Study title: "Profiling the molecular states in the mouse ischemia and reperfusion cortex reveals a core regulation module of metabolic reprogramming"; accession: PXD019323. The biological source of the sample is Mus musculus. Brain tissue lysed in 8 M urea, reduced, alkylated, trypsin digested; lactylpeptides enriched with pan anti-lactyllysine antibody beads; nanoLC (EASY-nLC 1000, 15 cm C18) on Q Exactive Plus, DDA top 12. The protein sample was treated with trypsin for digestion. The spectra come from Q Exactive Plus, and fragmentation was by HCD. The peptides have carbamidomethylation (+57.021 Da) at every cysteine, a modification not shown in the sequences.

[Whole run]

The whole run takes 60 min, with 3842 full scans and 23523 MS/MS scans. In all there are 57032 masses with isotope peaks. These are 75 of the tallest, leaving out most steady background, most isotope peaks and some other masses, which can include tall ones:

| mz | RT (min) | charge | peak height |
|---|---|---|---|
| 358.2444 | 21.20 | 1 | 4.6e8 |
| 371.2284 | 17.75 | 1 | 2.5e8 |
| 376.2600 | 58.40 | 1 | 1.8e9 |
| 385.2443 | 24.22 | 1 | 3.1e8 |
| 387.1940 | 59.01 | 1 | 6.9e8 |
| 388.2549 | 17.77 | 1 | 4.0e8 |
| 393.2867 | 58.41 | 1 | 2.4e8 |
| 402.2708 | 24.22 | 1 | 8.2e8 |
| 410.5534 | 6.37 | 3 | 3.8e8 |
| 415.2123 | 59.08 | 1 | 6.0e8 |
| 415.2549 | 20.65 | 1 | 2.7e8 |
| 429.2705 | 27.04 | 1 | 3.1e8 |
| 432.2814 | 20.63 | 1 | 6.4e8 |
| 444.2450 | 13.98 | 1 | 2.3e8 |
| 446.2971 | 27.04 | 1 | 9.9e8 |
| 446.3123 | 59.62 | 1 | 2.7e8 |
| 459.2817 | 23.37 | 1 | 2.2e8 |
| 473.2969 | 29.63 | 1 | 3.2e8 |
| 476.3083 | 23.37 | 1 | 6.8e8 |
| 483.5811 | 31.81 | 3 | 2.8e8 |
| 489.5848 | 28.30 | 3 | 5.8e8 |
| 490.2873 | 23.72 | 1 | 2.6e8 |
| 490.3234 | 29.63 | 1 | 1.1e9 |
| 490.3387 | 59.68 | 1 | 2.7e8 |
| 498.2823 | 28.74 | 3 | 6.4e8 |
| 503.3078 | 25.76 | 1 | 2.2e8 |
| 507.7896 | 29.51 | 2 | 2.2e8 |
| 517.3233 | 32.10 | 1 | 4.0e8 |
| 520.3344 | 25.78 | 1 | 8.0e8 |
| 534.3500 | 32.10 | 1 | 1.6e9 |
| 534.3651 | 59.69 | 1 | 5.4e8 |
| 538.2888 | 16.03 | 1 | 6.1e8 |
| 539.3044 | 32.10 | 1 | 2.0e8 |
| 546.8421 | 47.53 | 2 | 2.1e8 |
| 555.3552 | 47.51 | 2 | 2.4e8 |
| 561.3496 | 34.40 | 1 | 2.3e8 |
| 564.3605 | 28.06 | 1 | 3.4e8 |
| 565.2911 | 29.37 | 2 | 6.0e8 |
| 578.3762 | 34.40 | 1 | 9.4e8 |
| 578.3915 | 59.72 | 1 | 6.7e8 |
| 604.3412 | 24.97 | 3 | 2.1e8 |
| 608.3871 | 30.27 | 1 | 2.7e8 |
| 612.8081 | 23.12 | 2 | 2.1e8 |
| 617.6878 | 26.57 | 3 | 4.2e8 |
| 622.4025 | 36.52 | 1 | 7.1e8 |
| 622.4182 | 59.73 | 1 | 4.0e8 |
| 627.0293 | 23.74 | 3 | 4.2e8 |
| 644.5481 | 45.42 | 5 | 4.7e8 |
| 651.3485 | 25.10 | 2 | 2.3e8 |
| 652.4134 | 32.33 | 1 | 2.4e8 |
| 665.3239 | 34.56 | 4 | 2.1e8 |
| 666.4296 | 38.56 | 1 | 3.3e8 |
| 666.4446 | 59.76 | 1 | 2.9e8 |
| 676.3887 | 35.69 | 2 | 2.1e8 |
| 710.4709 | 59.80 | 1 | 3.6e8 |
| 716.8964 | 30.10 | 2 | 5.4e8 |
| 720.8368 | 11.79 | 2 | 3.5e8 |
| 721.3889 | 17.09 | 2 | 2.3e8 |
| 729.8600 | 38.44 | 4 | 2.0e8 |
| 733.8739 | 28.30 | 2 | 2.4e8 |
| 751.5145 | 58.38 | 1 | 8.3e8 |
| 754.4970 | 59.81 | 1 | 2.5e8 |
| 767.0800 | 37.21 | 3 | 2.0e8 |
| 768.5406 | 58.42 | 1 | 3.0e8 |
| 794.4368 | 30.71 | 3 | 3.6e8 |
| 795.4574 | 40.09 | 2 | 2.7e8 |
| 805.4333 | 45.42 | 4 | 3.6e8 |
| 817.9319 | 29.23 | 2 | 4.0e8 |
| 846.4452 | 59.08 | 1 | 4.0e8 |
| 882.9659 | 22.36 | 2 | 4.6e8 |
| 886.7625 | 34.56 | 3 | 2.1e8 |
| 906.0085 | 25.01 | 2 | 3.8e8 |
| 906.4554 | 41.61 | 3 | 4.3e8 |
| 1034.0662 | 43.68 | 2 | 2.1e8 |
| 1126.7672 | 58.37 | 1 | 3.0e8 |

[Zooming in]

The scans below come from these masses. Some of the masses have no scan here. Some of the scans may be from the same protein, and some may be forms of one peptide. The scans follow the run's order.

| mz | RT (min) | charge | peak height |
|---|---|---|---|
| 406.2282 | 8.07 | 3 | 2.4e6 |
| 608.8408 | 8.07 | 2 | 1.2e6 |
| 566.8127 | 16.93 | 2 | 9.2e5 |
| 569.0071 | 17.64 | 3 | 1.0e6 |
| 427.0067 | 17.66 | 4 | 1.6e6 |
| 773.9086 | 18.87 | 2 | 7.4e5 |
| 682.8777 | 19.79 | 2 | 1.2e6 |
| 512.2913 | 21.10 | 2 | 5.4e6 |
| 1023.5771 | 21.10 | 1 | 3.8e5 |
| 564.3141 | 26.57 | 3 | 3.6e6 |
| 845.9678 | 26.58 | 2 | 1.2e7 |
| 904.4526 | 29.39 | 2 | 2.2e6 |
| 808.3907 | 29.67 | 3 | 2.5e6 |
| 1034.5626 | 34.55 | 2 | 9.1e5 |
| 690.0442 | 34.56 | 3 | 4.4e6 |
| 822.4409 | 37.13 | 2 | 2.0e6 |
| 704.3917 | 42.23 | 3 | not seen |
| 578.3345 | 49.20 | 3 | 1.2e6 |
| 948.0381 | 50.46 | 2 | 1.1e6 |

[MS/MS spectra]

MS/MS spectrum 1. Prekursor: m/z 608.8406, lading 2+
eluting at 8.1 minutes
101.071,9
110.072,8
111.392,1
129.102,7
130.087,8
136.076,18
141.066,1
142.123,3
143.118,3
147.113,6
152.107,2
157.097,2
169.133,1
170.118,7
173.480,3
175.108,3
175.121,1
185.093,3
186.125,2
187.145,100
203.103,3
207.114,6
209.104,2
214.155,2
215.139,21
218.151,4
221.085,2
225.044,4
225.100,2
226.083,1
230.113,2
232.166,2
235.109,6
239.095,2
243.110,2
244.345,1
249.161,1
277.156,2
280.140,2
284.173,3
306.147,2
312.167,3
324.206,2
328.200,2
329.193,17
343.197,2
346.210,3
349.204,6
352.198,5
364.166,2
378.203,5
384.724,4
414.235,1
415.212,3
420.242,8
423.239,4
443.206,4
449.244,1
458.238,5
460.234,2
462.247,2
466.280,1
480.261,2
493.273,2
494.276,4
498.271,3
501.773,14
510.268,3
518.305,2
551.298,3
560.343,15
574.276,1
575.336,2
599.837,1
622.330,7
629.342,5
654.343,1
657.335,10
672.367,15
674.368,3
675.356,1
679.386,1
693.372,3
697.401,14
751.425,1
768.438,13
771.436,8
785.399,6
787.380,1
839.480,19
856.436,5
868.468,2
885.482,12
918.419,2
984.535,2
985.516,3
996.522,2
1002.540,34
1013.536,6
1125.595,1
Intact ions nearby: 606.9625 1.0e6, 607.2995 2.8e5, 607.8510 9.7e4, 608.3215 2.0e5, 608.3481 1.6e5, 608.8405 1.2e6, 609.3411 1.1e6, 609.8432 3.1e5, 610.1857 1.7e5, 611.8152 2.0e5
Sequences that fit:
  TIYAAHK[+86.0368]QAK (90%)
Assignments: a2 187.145; y8 1002.540; b2 215.139; y7 839.480; immonium Y 136.076; y4 560.343; y5 697.401; y8^2 501.773; y6 768.438; b6 657.335; immonium Q 101.071; immonium H 110.072; y7^2 420.242; y1-NH3 130.087; y1-H2O 129.102; y1 147.113; internal YA 235.109; y5^2 349.204; internal YA-CO 207.114; internal HK[+86.0368] 352.198; a6 629.342; b3 378.203; y2 218.151; internal YAAH 443.206; y6^2 384.724; internal AAHK[+86.0368] 494.276; internal AHK[+86.0368] 423.239; y3 346.210; y8-NH3 985.516; internal AHK[+86.0368]Q 551.298; internal IY 277.156; internal AH 209.104; internal AAH 280.140; internal K[+86.0368]Q 343.197; y3-H2O 328.200; internal YAA 306.147; internal HK[+86.0368]Q 480.261; internal HK[+86.0368]-CO 324.206; precursor-H2O^2 599.837; b4 449.244; internal K[+86.0368]QA 414.235; internal IY-CO 249.161

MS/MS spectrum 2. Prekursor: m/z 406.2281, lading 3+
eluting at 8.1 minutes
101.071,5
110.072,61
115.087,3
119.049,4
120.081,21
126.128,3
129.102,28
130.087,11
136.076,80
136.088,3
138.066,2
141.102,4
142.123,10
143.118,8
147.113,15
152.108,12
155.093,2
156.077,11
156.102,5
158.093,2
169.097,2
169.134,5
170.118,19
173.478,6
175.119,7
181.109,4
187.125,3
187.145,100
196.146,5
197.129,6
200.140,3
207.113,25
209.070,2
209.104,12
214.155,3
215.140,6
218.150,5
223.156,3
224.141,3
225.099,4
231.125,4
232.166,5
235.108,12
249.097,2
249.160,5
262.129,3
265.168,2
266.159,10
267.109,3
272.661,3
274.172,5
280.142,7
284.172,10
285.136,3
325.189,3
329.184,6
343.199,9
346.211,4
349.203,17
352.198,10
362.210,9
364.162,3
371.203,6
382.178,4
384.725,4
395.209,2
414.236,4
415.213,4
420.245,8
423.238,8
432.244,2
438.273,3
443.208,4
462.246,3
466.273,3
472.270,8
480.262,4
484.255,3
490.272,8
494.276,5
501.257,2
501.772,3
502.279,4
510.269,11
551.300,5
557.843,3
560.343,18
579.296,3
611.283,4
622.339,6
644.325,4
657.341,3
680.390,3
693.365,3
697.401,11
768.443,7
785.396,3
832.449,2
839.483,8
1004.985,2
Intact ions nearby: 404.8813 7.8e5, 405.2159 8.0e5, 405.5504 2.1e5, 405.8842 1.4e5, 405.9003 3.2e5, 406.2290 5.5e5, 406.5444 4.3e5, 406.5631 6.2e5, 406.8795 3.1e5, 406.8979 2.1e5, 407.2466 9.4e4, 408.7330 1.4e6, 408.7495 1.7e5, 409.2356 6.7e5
The same neutral mass as scan 1, in a different charge state and at about the same time. Shared peaks include scan 1's y4, y5, y5^2, y6, y6^2, y7, y7^2 and y8^2.
Sequences that fit:
  TIYAAHK[+86.0368]QAK (90%)
Assignments: a2 187.145; immonium Y 136.076; immonium H 110.072; y1-H2O 129.102; internal YA-CO 207.113; y4 560.343; y5^2 349.203; y1 147.113; internal YA 235.108; internal AH 209.104; y1-NH3 130.087; y5 697.401; internal HK[+86.0368] 352.198; internal K[+86.0368]Q 343.199; internal AHK[+86.0368] 423.238; y7 839.483; y7^2 420.245; y6 768.443; internal AAH 280.142; b2 215.140; y3-NH3 329.184; b2-H2O 197.129; internal AHK[+86.0368]Q 551.300; immonium Q 101.071; y2 218.150; internal AAHK[+86.0368] 494.276; internal K[+86.0368]QA 414.236; y6^2 384.725; internal AH-CO 181.109; internal HK[+86.0368]Q 480.262; internal YAAH 443.208; y3 346.211; b6 657.341; y8^2 501.772; y2-H2O 200.140

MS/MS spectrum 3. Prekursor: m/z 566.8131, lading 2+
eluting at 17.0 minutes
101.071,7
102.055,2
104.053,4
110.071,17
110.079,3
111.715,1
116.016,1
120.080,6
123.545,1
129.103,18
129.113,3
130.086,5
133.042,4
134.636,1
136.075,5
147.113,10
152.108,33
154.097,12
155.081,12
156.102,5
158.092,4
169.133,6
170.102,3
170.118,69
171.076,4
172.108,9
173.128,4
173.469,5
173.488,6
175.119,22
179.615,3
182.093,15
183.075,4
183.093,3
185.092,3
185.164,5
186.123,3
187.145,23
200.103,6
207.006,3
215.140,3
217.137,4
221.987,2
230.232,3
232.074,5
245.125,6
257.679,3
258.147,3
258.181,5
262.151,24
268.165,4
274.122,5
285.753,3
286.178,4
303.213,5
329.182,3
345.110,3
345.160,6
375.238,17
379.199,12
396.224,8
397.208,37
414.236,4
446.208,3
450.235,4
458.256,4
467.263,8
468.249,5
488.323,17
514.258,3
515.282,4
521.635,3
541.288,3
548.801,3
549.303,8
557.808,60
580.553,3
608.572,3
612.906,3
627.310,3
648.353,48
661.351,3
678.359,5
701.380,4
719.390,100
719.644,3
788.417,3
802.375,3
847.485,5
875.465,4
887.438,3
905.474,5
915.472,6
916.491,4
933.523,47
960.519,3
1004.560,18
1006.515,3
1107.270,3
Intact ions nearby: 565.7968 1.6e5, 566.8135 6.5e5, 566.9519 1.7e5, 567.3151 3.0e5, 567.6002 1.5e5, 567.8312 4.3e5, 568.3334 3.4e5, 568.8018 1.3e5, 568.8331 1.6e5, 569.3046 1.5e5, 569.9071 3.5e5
Sequences that fit:
  QAK[+86.0368]ACLISR (90%)
Assignments: y6 719.390; precursor-H2O^2 557.808; y5 648.353; y7 933.523; b3-NH3 397.208; y2 262.151; y1 175.119; y8 1004.560; y3 375.238; y4 488.323; b2-H2O 182.093; a2 172.108; b3-H2O 396.224; y7^2 467.263; a1 101.071; b2 200.103; internal ACL 345.160; y2-NH3 245.125; internal AK[+86.0368]-CO 258.181; internal CL 274.122; b4-NH3 468.249; internal AC 232.074; b2-NH3 183.075; immonium C(cam) 133.042; y7-NH3 916.491; internal AK[+86.0368] 286.178; b3 414.236; y6-H2O 701.380; y1-NH3 158.092; y7-H2O^2 458.256; immonium R 129.113; internal K[+86.0368]AC 446.208

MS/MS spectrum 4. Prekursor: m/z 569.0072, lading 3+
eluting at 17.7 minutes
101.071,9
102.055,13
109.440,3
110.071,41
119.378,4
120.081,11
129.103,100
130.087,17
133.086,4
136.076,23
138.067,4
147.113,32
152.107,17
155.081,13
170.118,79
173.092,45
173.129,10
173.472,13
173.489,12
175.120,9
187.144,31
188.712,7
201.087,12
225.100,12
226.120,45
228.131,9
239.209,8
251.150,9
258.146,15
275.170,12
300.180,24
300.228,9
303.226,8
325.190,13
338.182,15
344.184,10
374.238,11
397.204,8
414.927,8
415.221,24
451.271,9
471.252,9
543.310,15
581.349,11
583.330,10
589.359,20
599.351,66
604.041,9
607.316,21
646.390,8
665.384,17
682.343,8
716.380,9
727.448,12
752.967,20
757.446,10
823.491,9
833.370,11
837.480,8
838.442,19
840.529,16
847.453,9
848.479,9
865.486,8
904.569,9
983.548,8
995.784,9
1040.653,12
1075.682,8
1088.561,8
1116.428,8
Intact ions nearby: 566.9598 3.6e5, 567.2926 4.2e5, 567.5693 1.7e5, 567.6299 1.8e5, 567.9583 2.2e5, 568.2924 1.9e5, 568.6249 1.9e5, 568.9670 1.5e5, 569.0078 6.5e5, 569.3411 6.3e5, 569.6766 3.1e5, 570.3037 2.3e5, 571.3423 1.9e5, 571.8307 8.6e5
Sequences that fit:
  AEK[+86.0368]LHSILKPQVQK (90%)
Assignments: y1-H2O 129.103; y5 599.351; a2 173.092; immonium H 110.071; y1 147.113; b3 415.221; y5^2 300.180; y10^2 589.359; y12^2 752.967; y1-NH3 130.087; y7 840.529; internal LHS 338.182; y2-NH3 258.146; immonium E 102.055; internal PQV 325.190; y9 1040.653; y6 727.448; b2 201.087; y2 275.170; y3 374.238; y7-NH3 823.491; immonium Q 101.071; b3-H2O 397.204; a7 837.480; b7 865.486

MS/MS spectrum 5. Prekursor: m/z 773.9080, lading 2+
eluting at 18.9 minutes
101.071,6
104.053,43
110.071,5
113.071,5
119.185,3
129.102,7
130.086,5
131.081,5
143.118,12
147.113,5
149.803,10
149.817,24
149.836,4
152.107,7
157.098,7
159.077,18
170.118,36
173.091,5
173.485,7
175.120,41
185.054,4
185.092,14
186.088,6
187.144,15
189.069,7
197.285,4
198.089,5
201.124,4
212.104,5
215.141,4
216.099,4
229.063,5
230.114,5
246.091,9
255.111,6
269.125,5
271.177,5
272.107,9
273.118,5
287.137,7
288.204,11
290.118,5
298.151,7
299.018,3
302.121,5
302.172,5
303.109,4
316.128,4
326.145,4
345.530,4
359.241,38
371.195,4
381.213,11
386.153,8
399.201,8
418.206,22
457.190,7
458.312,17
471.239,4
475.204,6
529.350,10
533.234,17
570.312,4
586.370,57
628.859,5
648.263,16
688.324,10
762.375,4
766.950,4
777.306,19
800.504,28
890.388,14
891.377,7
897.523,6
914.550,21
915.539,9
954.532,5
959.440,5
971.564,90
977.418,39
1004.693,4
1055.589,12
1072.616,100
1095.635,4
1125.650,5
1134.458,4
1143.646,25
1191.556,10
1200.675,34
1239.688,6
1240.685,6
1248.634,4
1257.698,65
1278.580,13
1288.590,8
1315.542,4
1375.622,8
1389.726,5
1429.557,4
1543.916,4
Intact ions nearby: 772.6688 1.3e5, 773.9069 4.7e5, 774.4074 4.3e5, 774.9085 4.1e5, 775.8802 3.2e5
Sequences that fit:
  TGMGGATGNK[+86.0368]GAVAIR (90%)
Assignments: y10 1072.616; y9 971.564; y13 1257.698; y6 586.370; immonium M 104.053; y1 175.120; y3 359.241; y12 1200.675; y7 800.504; y11 1143.646; y8 914.550; b2 159.077; y4 458.312; y10-NH3 1055.589; y2 288.204; y5 529.350; b3-H2O 272.107; internal GMG 246.091; b5-H2O 386.153; b6-H2O 457.190; internal GM 189.069; internal GGAT 287.137; y8-NH3 897.523; internal TGN-H2O 255.111; y13-H2O 1239.688; y13-H2O isotope 1240.685; internal GGA 186.088; b6 475.204; y2-NH3 271.177; internal GAT-H2O 212.104; y11-H2O 1125.650; internal GAT 230.114; y9-NH3 954.532; a2 131.081; internal TGN 273.118; b3 290.118; internal AT 173.091

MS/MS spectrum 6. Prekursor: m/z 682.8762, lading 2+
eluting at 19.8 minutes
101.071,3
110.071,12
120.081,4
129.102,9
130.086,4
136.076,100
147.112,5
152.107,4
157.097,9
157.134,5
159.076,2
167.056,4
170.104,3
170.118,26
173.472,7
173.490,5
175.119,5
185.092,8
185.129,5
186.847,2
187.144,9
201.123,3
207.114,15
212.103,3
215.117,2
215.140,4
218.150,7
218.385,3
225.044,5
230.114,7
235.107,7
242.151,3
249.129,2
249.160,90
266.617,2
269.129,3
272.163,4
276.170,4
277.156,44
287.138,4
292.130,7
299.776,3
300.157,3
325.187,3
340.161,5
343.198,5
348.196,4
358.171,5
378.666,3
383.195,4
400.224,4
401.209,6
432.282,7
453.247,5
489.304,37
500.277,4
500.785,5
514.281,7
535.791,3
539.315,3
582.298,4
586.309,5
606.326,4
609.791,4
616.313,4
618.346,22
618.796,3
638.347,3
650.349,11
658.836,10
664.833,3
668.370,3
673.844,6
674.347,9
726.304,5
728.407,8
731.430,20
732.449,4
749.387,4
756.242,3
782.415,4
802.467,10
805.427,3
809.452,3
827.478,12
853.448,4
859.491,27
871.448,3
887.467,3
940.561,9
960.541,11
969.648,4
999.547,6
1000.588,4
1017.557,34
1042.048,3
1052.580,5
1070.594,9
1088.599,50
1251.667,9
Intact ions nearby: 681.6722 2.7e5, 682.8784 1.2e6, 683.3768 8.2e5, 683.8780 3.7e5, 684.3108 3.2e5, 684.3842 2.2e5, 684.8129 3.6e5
Sequences that fit:
  IYAGTGALEGK[+86.0368]AK (90%)
Assignments: immonium Y 136.076; a2 249.160; y11 1088.599; b2 277.156; y4 489.304; y10 1017.557; y8 859.491; y5 618.346; y6 731.430; internal YA-CO 207.114; y9 960.541; y7 802.467; y1-H2O 129.102; y11-H2O 1070.594; y12 1251.667; internal AGT 230.114; internal YA 235.107; y2 218.150; y3 432.282; internal YAG 292.130; y10-H2O 999.547; internal GK[+86.0368]A 343.198; y1 147.112; internal AL 185.129; internal AL-CO 157.134; b7-H2O 616.313; b3 348.196; y1-NH3 130.086; y10-H2O^2 500.277; internal GK[+86.0368] 272.163; internal GAL 242.151; y2-NH3 201.123; internal AGT-H2O 212.103; y11-H2O^2 535.791; internal LEG 300.157; internal GT 159.076

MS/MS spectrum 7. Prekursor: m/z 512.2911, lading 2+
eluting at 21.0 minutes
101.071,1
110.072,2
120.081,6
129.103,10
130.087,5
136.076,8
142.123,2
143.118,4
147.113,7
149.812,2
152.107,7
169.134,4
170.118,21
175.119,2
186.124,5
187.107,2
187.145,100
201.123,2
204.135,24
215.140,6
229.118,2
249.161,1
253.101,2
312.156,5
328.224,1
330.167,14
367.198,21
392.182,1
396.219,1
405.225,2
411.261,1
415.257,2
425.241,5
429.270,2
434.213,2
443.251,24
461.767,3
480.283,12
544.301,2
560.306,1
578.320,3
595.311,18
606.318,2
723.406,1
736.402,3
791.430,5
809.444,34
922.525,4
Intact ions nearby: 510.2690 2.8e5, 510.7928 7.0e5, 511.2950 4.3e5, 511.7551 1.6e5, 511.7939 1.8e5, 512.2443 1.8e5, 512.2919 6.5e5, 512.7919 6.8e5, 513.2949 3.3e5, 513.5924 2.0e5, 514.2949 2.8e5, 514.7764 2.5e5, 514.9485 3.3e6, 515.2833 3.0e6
Sequences that fit:
  TLK[+86.0368]DLYGK (90%)
Assignments: a2 187.145; y6 809.444; y2 204.135; internal LK[+86.0368]D 443.251; y3 367.198; y5 595.311; internal K[+86.0368]D 330.167; y4 480.283; y1-H2O 129.103; immonium Y 136.076; y1 147.113; b2 215.140; y6-H2O 791.430; y2-H2O 186.124; y1-NH3 130.087; y7 922.525; y7^2 461.767; b3 429.270; internal DL-CO 201.123; internal K[+86.0368]DLY 606.318; internal DL 229.118; y2-NH3 187.107; y6^2 405.225; b4 544.301; internal LK[+86.0368] 328.224; b3-H2O 411.261; y6-H2O^2 396.219; internal DLY 392.182

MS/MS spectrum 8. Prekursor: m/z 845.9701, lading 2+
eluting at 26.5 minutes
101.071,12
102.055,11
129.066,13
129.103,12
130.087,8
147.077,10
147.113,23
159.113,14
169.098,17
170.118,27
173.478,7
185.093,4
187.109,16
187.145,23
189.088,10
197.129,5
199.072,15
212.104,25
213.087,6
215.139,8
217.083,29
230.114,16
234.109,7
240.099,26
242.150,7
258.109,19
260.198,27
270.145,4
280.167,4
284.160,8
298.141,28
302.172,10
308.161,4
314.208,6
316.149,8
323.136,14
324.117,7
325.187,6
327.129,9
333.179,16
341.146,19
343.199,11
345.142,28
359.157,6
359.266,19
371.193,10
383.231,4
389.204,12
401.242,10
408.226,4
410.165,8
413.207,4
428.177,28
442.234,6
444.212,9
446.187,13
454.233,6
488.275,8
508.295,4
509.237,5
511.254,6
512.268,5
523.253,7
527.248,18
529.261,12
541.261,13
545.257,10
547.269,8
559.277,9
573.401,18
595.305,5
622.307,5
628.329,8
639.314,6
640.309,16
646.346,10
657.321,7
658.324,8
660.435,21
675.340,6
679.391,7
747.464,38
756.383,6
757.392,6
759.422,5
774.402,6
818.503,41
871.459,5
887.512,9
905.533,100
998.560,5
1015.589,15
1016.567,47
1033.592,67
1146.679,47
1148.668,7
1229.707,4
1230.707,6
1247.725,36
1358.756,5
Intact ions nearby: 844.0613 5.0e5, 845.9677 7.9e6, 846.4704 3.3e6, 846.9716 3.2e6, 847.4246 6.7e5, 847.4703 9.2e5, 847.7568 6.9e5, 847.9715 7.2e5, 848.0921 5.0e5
Sequences that fit:
  VSEQTLQSASSK[+86.0368]VLK (90%)
Assignments: y8 905.533; y9 1033.592; y9-NH3 1016.567; y10 1146.679; y7 818.503; y6 747.464; y11 1247.725; internal SE 217.083; internal SEQ 345.142; b3-H2O 298.141; y2 260.198; internal EQ-H2O 240.099; internal QT-H2O 212.104; internal TL-CO 187.145; y1 147.113; y5 660.435; internal EQT-H2O 341.146; internal EQ 258.109; y3 359.266; b5-H2O 527.248; y4 573.401; b2-H2O 169.098; b2 187.109; internal QT 230.114; internal SE-H2O 199.072; y9-H2O 1015.589; a2 159.113; internal SEQT 446.187; y1-H2O 129.103; immonium Q 101.071; internal SSK[+86.0368] 389.204; immonium E 102.055; internal QTL 343.199; internal SSK[+86.0368]-H2O 371.193; internal SK[+86.0368] 302.172; internal SE-CO 189.088; y7-NH3^2 401.242; b5 545.257; b4 444.212; internal SEQ-H2O 327.129; internal SK[+86.0368]-H2O 284.160; internal SSK[+86.0368]V 488.275; y1-NH3 130.087; b12-NH3^2 658.324; internal TL 215.139; b3 316.149; y12-H2O^2 679.391; internal LQ 242.150; y11-NH3 1230.707; internal K[+86.0368]V 314.208; internal QTL-H2O 325.187; internal EQT 359.157; y12-NH3 1358.756; internal TL-H2O 197.129; y9-H2O^2 508.295; y11-H2O 1229.707

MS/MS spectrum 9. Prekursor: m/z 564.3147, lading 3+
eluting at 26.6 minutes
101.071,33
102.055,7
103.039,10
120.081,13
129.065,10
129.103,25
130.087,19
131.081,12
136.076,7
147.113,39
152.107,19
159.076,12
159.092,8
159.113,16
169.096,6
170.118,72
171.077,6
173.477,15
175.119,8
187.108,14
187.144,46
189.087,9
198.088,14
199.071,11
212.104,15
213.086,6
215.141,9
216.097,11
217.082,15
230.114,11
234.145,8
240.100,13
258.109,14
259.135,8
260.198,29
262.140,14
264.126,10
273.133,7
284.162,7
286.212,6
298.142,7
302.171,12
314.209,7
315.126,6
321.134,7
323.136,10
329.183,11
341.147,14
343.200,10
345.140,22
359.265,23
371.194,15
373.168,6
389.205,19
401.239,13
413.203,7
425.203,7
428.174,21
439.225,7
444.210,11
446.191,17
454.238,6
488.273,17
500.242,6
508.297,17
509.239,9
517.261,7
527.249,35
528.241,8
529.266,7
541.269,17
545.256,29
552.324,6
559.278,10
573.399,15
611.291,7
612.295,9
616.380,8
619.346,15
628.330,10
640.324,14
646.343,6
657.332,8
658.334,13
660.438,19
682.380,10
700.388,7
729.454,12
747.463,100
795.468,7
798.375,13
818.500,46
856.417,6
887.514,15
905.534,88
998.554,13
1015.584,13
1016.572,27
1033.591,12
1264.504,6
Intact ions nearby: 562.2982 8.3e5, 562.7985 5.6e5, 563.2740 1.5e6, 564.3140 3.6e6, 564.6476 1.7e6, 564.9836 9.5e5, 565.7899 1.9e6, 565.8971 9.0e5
The same neutral mass as scan 8, in a different charge state and at about the same time. Shared peaks include scan 8's y1, y2, y3, y4, y6, y7, y8 and y9.
Sequences that fit:
  VSEQTLQSASSK[+86.0368]VLK (90%)
Assignments: y6 747.463; y8 905.534; y7 818.500; internal TL-CO 187.144; y1 147.113; b5-H2O 527.249; immonium Q 101.071; b5 545.256; y2 260.198; y9-NH3 1016.572; y1-H2O 129.103; y3 359.265; internal SEQ 345.140; y1-NH3 130.087; internal SSK[+86.0368] 389.205; internal SSK[+86.0368]V 488.273; internal SEQT 446.191; y9-H2O^2 508.297; a2 159.113; internal SSK[+86.0368]-H2O 371.194; internal QT-H2O 212.104; y4 573.399; internal SE 217.082; y8-H2O 887.514; b2 187.108; internal QS-H2O 198.088; internal EQ 258.109; internal EQ-H2O 240.100; y7-NH3^2 401.239; y9-H2O 1015.584; internal SA-CO 131.081; y9 1033.591; internal SA 159.076; internal SK[+86.0368] 302.171; y6-H2O 729.454; internal LQS 329.183; b4 444.210; internal QT 230.114; internal QS 216.097; internal SE-H2O 199.071; internal QTL 343.200; internal SE-CO 189.087; internal TL 215.141; internal K[+86.0368]V 314.209; internal SK[+86.0368]-H2O 284.162; immonium E 102.055; a5 517.261; b3-H2O 298.142; b2-H2O 169.096; internal K[+86.0368]V-CO 286.212

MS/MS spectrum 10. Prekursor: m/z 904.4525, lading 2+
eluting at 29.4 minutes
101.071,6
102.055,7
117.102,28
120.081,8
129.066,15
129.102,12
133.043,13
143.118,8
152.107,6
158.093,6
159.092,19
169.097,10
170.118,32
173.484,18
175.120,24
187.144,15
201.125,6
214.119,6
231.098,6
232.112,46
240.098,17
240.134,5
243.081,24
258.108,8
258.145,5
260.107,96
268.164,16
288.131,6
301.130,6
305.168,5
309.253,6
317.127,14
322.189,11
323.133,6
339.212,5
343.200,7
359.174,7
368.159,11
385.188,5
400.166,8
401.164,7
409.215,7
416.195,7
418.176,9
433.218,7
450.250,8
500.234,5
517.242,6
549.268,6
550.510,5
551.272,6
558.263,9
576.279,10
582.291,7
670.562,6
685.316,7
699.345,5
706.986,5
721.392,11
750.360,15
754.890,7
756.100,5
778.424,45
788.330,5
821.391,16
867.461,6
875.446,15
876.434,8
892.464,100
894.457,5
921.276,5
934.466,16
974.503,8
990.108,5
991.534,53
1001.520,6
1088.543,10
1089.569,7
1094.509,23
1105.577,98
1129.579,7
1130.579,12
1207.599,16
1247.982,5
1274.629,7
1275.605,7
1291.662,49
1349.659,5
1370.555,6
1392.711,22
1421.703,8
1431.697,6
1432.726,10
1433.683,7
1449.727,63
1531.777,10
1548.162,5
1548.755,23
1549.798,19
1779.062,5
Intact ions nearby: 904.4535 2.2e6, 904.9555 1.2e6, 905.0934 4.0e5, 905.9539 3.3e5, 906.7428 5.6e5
Sequences that fit:
  VCVGTWNVNGGK[+86.0368]QFR (90%)
Assignments: y7 892.464; y9 1105.577; b2 260.107; y12 1449.727; y8 991.534; y10 1291.662; a2 232.112; y6 778.424; y1 175.120; y11 1392.711; immonium W 159.092; y7-NH3 875.446; internal CVG 317.127; immonium C(cam) 133.043; y5 721.392; y2 322.189; y9-NH3 1088.543; y13-NH3 1531.777; internal CVGT 418.176; immonium F 120.081; y8-NH3 974.503; y3 450.250; b3 359.174; y3-NH3 433.218; y10-NH3 1274.629; b4 416.195; internal K[+86.0368]Q 343.200; b6-H2O 685.316; immonium Q 101.071; y12-H2O 1431.697; internal WN 301.130; internal NV 214.119; y1-NH3 158.093; b5 517.242; internal VGT 258.145; internal VGT-H2O 240.134

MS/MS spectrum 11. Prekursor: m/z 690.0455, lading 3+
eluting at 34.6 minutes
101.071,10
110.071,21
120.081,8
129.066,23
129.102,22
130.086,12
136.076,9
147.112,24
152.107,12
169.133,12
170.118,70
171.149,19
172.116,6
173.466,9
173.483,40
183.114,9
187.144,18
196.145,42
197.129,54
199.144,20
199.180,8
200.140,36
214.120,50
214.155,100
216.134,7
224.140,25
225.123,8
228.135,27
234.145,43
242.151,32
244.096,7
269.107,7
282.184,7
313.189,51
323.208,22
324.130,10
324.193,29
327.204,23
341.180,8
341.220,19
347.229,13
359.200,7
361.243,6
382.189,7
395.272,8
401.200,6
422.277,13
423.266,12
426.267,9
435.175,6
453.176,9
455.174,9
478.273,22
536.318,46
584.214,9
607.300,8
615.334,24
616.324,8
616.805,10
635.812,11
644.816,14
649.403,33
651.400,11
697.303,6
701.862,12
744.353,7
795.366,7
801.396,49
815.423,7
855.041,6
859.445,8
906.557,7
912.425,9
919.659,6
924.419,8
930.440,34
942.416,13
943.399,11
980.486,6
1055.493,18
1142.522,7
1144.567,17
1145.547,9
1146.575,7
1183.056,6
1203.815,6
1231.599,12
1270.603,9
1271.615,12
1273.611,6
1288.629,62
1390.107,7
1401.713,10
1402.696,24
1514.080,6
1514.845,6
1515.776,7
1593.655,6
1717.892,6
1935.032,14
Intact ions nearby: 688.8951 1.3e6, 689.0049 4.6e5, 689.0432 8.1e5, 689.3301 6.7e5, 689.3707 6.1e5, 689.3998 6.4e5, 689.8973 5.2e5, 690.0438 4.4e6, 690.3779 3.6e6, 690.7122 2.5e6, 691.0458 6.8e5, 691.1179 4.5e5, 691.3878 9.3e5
Sequences that fit:
  QIVVNLLGSK[+86.0368]EGEHMLSK (90%)
Assignments: a2 214.155; y11 1288.629; internal VVN 313.189; internal VN 214.120; y7 801.396; b5-H2O 536.318; y2 234.145; internal NL-CO 200.140; y8 930.440; b6-H2O 649.403; b2 242.151; b3-NH3 324.193; internal NL 228.135; b2-H2O 224.140; y5 615.334; y1 147.112; internal VNL 327.204; y1-H2O 129.102; y4 478.273; b3-H2O 323.208; immonium H 110.071; internal VV 199.144; b3 341.220; internal VV-CO 171.149; y9 1144.567; y11^2 644.816; y3 347.229; b4-H2O 422.277; b4-NH3 423.266; y1-NH3 130.086; y10 1231.599; y11-NH3 1271.615; y11-H2O^2 635.812; a1 101.071; internal GEH 324.130; y12 1401.713; y8-H2O 912.425; internal GEHM 455.174; y11-H2O 1270.603; internal EGEH 453.176; b2-NH3 225.123; y10-H2O^2 607.300; y2-H2O 216.134; internal HM 269.107; b9-H2O 906.557; y7^2 401.200

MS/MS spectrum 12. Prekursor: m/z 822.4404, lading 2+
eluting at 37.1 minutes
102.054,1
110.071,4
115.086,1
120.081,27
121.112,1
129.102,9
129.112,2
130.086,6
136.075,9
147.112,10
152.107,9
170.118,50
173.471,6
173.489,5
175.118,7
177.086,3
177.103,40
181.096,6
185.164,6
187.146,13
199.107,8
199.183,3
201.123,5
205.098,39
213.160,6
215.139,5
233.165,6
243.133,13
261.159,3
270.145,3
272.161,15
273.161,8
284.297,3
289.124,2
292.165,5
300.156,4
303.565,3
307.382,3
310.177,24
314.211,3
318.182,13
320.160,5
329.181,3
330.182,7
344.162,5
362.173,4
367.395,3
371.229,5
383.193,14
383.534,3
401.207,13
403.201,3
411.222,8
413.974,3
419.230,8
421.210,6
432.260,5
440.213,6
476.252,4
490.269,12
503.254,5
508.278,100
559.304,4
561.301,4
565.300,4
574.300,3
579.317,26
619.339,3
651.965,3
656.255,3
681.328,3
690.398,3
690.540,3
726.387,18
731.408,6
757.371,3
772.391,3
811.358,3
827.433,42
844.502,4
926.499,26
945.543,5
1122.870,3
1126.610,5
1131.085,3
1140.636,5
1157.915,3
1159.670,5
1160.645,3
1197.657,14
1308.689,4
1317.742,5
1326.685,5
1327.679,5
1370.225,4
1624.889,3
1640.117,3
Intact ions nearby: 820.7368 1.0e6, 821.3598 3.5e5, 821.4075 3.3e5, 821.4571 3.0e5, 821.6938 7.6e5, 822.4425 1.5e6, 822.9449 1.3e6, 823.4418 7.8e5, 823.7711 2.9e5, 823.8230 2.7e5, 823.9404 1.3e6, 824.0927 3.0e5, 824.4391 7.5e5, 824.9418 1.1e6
Sequences that fit:
  GFLEGK[+86.0368]VTFAPTYK (90%)
Assignments: y4 508.278; y7 827.433; a2 177.103; b2 205.098; immonium F 120.081; y8 926.499; y5 579.317; y2 310.177; y6 726.387; internal GK[+86.0368] 272.161; y10 1197.657; internal EGK[+86.0368]-H2O 383.193; internal EGK[+86.0368] 401.207; b3 318.182; internal LE 243.133; y4-H2O 490.269; y1 147.112; y1-H2O 129.102; immonium Y 136.075; y3 411.222; internal VTFA 419.230; internal PT 199.107; internal FL-CO 233.165; y1-NH3 130.086; internal PT-H2O 181.096; internal LE-CO 215.139; internal PTY-H2O 344.162; y9 1140.636; internal TFA 320.160; internal GK[+86.0368]V 371.229; y2-H2O 292.165; y11 isotope 1327.679; y11 1326.685; internal VT 201.123; y5-H2O 561.301; internal LEG 300.156; internal PTY 362.173; y11-H2O 1308.689; internal APT 270.145; internal FL 261.159; internal K[+86.0368]V 314.211; immonium E 102.054

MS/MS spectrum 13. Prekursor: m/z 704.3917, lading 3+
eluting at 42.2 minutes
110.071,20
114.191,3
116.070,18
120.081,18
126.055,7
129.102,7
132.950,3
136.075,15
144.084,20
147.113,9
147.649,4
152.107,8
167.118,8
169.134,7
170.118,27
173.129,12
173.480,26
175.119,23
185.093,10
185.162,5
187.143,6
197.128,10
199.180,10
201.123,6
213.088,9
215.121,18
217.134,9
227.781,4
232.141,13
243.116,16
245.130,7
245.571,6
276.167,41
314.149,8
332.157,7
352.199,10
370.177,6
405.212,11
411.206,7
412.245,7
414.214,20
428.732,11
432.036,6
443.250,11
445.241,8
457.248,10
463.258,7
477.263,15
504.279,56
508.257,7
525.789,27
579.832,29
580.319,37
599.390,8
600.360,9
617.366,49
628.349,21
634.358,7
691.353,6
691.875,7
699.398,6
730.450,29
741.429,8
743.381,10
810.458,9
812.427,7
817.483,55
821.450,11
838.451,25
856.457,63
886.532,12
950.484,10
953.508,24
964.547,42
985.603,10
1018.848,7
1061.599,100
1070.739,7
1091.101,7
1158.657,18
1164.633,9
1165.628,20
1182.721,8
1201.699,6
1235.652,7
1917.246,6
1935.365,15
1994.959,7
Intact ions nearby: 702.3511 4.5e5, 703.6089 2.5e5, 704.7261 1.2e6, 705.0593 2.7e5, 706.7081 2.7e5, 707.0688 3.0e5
Sequences that fit:
  IYHK[+86.0368]LDPPPFSLIVETR (90%)
Assignments: y9 1061.599; b6 856.457; y4 504.279; y7 817.483; y5 617.366; y8 964.547; y2 276.167; y6 730.450; y10^2 579.832; b8^2 525.789; b6-H2O 838.451; b7 953.508; y1 175.119; b4 628.349; b3 414.214; immonium H 110.071; immonium F 120.081; y10 1158.657; immonium Y 136.075; b7^2 477.263; internal SL-CO 173.129; b6^2 428.732; y3 405.212; internal K[+86.0368]LD 443.250; internal DP-CO 185.093; internal HK[+86.0368] 352.199; internal DP 213.088; internal PF-CO 217.134; b5 741.429; internal PF 245.130; b11^2 691.353; internal SL 201.123

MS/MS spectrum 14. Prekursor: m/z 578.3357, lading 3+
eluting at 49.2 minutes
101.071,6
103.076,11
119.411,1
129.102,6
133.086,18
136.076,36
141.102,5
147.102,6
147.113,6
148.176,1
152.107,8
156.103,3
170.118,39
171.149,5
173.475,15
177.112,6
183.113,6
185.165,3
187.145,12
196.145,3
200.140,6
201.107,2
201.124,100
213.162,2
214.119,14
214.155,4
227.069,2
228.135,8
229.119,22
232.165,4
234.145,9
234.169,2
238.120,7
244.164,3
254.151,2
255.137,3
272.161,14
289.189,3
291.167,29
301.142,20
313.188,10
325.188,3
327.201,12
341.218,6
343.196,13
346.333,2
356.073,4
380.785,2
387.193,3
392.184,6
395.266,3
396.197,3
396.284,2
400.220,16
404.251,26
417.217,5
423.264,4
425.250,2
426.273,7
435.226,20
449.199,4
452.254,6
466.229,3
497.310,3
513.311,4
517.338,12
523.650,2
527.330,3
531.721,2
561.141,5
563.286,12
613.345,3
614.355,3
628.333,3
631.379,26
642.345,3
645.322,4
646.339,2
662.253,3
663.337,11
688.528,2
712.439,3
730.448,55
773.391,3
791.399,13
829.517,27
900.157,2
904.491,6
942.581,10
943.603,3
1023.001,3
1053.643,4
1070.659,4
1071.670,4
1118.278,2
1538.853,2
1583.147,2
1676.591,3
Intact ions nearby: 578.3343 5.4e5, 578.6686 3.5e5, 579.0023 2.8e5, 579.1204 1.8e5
Sequences that fit:
  DLYGK[+86.0368]QIVVNLLGSK (90%)
Assignments: a2 201.124; y7 730.448; immonium Y 136.076; y3 291.167; y8 829.517; y4 404.251; y6 631.379; b2 229.119; internal YGK[+86.0368] 435.226; internal GK[+86.0368]Q 400.220; internal GK[+86.0368] 272.161; internal VN 214.119; internal K[+86.0368]Q 343.196; b6 791.399; internal YGK[+86.0368]Q 563.286; internal VNL 327.201; y5 517.338; b5 663.337; internal VVN 313.188; y2 234.145; internal NL 228.135; internal IVVN 426.273; y1 147.113; y1-H2O 129.102; internal NL-CO 200.140; internal QIV 341.218; b3 392.184; immonium Q 101.071; y10 isotope 1071.670; b5-H2O 645.322; y10-NH3 1053.643; b4 449.199; y10 1070.659; y7-H2O 712.439; y6-NH3 614.355; b6-H2O 773.391; internal GK[+86.0368]-CO 244.164; internal IV-CO 185.165; b6-H2O^2 387.193; b6^2 396.197; internal IV 213.162

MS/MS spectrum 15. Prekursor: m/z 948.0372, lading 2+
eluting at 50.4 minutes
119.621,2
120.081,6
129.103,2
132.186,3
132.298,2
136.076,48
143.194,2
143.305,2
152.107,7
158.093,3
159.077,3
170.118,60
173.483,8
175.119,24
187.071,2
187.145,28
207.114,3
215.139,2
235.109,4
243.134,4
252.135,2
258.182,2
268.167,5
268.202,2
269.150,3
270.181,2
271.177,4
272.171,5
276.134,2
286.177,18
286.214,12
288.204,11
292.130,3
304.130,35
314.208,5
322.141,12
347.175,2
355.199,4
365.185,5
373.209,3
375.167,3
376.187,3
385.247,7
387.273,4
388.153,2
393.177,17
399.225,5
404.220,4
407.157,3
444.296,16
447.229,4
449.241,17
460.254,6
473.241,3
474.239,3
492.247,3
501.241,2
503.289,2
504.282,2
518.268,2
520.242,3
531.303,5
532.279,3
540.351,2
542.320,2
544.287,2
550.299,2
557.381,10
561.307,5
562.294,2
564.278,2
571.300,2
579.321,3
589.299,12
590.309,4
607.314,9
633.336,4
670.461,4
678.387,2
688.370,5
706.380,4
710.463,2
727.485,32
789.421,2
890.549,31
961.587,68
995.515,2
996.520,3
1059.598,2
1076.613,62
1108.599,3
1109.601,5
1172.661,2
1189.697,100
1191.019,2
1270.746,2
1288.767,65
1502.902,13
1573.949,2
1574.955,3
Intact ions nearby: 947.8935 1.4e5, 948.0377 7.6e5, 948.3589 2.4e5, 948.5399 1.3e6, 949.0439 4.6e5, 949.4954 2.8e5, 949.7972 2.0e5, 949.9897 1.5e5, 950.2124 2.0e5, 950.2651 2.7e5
Sequences that fit:
  GTYAK[+86.0368]VLDAYGLLGVLR (90%)
Assignments: y11 1189.697; y9 961.587; y12 1288.767; y10 1076.613; immonium Y 136.076; b3-H2O 304.130; y7 727.485; y8 890.549; y1 175.119; internal AK[+86.0368] 286.177; internal YAK[+86.0368] 449.241; b4 393.177; y4 444.296; y13 1502.902; b5-H2O 589.299; internal K[+86.0368]V-CO 286.214; b3 322.141; y2 288.204; y5 557.381; b5 607.314; internal AK[+86.0368]V 385.247; internal K[+86.0368]V 314.208; b6-H2O 688.370; a4 365.185; internal VLDA 399.225; y2-NH3 271.177; y6 670.461; b6 706.380; internal YA 235.109; y3 387.273; internal DAYG 407.157; y1-NH3 158.093; b2 159.077; y14 isotope 1574.955; internal AYG 292.130; b4-H2O 375.167; internal YA-CO 207.114; a6 678.387; internal AK[+86.0368]-CO 258.182; y5-NH3 540.351; internal K[+86.0368]VLD 542.320; y14 1573.949; internal LGV 270.181; internal DA 187.071; y12-H2O 1270.746; y7-NH3 710.463; y11-NH3 1172.661

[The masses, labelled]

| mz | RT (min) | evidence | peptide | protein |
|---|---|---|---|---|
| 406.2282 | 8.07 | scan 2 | TIYAAHK[+86.0368]QAK | Synj1 |
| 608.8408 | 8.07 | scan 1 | TIYAAHK[+86.0368]QAK | Synj1 |
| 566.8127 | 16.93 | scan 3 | QAK[+86.0368]ACLISR | Synj1 (or a close relative) |
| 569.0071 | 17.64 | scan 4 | AEK[+86.0368]LHSILKPQVQK | Synj1 |
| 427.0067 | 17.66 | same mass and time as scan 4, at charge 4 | AEK[+86.0368]LHSILKPQVQK | Synj1 |
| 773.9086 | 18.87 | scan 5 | TGMGGATGNK[+86.0368]GAVAIR | Synj1 |
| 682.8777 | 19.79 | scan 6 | IYAGTGALEGK[+86.0368]AK | Synj1 |
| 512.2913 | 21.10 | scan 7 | TLK[+86.0368]DLYGK | Synj1 |
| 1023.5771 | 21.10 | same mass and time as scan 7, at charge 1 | TLK[+86.0368]DLYGK | Synj1 |
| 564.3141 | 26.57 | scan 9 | VSEQTLQSASSK[+86.0368]VLK | Synj1 |
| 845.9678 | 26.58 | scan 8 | VSEQTLQSASSK[+86.0368]VLK | Synj1 |
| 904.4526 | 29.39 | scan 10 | VCVGTWNVNGGK[+86.0368]QFR | Synj1 |
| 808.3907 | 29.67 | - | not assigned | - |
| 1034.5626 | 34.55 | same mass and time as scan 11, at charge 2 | QIVVNLLGSK[+86.0368]EGEHMLSK | Synj1 |
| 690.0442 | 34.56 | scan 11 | QIVVNLLGSK[+86.0368]EGEHMLSK | Synj1 |
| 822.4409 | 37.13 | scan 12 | GFLEGK[+86.0368]VTFAPTYK | Synj1 |
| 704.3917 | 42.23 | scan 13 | IYHK[+86.0368]LDPPPFSLIVETR | Synj1 |
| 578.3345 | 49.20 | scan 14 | DLYGK[+86.0368]QIVVNLLGSK | Synj1 |
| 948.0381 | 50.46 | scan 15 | GTYAK[+86.0368]VLDAYGLLGVLR | Synj1 |

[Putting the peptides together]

- Scans 1, 2, 3, 4, 5, 6, 7, 8, 9, 10, 11, 12, 13, 14 and 15: 13 peptides of Synaptojanin-1 (Synj1, Q8CHC4). These scans cover residues 9-25, 51-67, 191-206, 288-313, 344-357, 439-451, 504-518, 535-549, 660-675 and 772-785 of its 1574 residues. 1 of the peptides could also come from a close relative.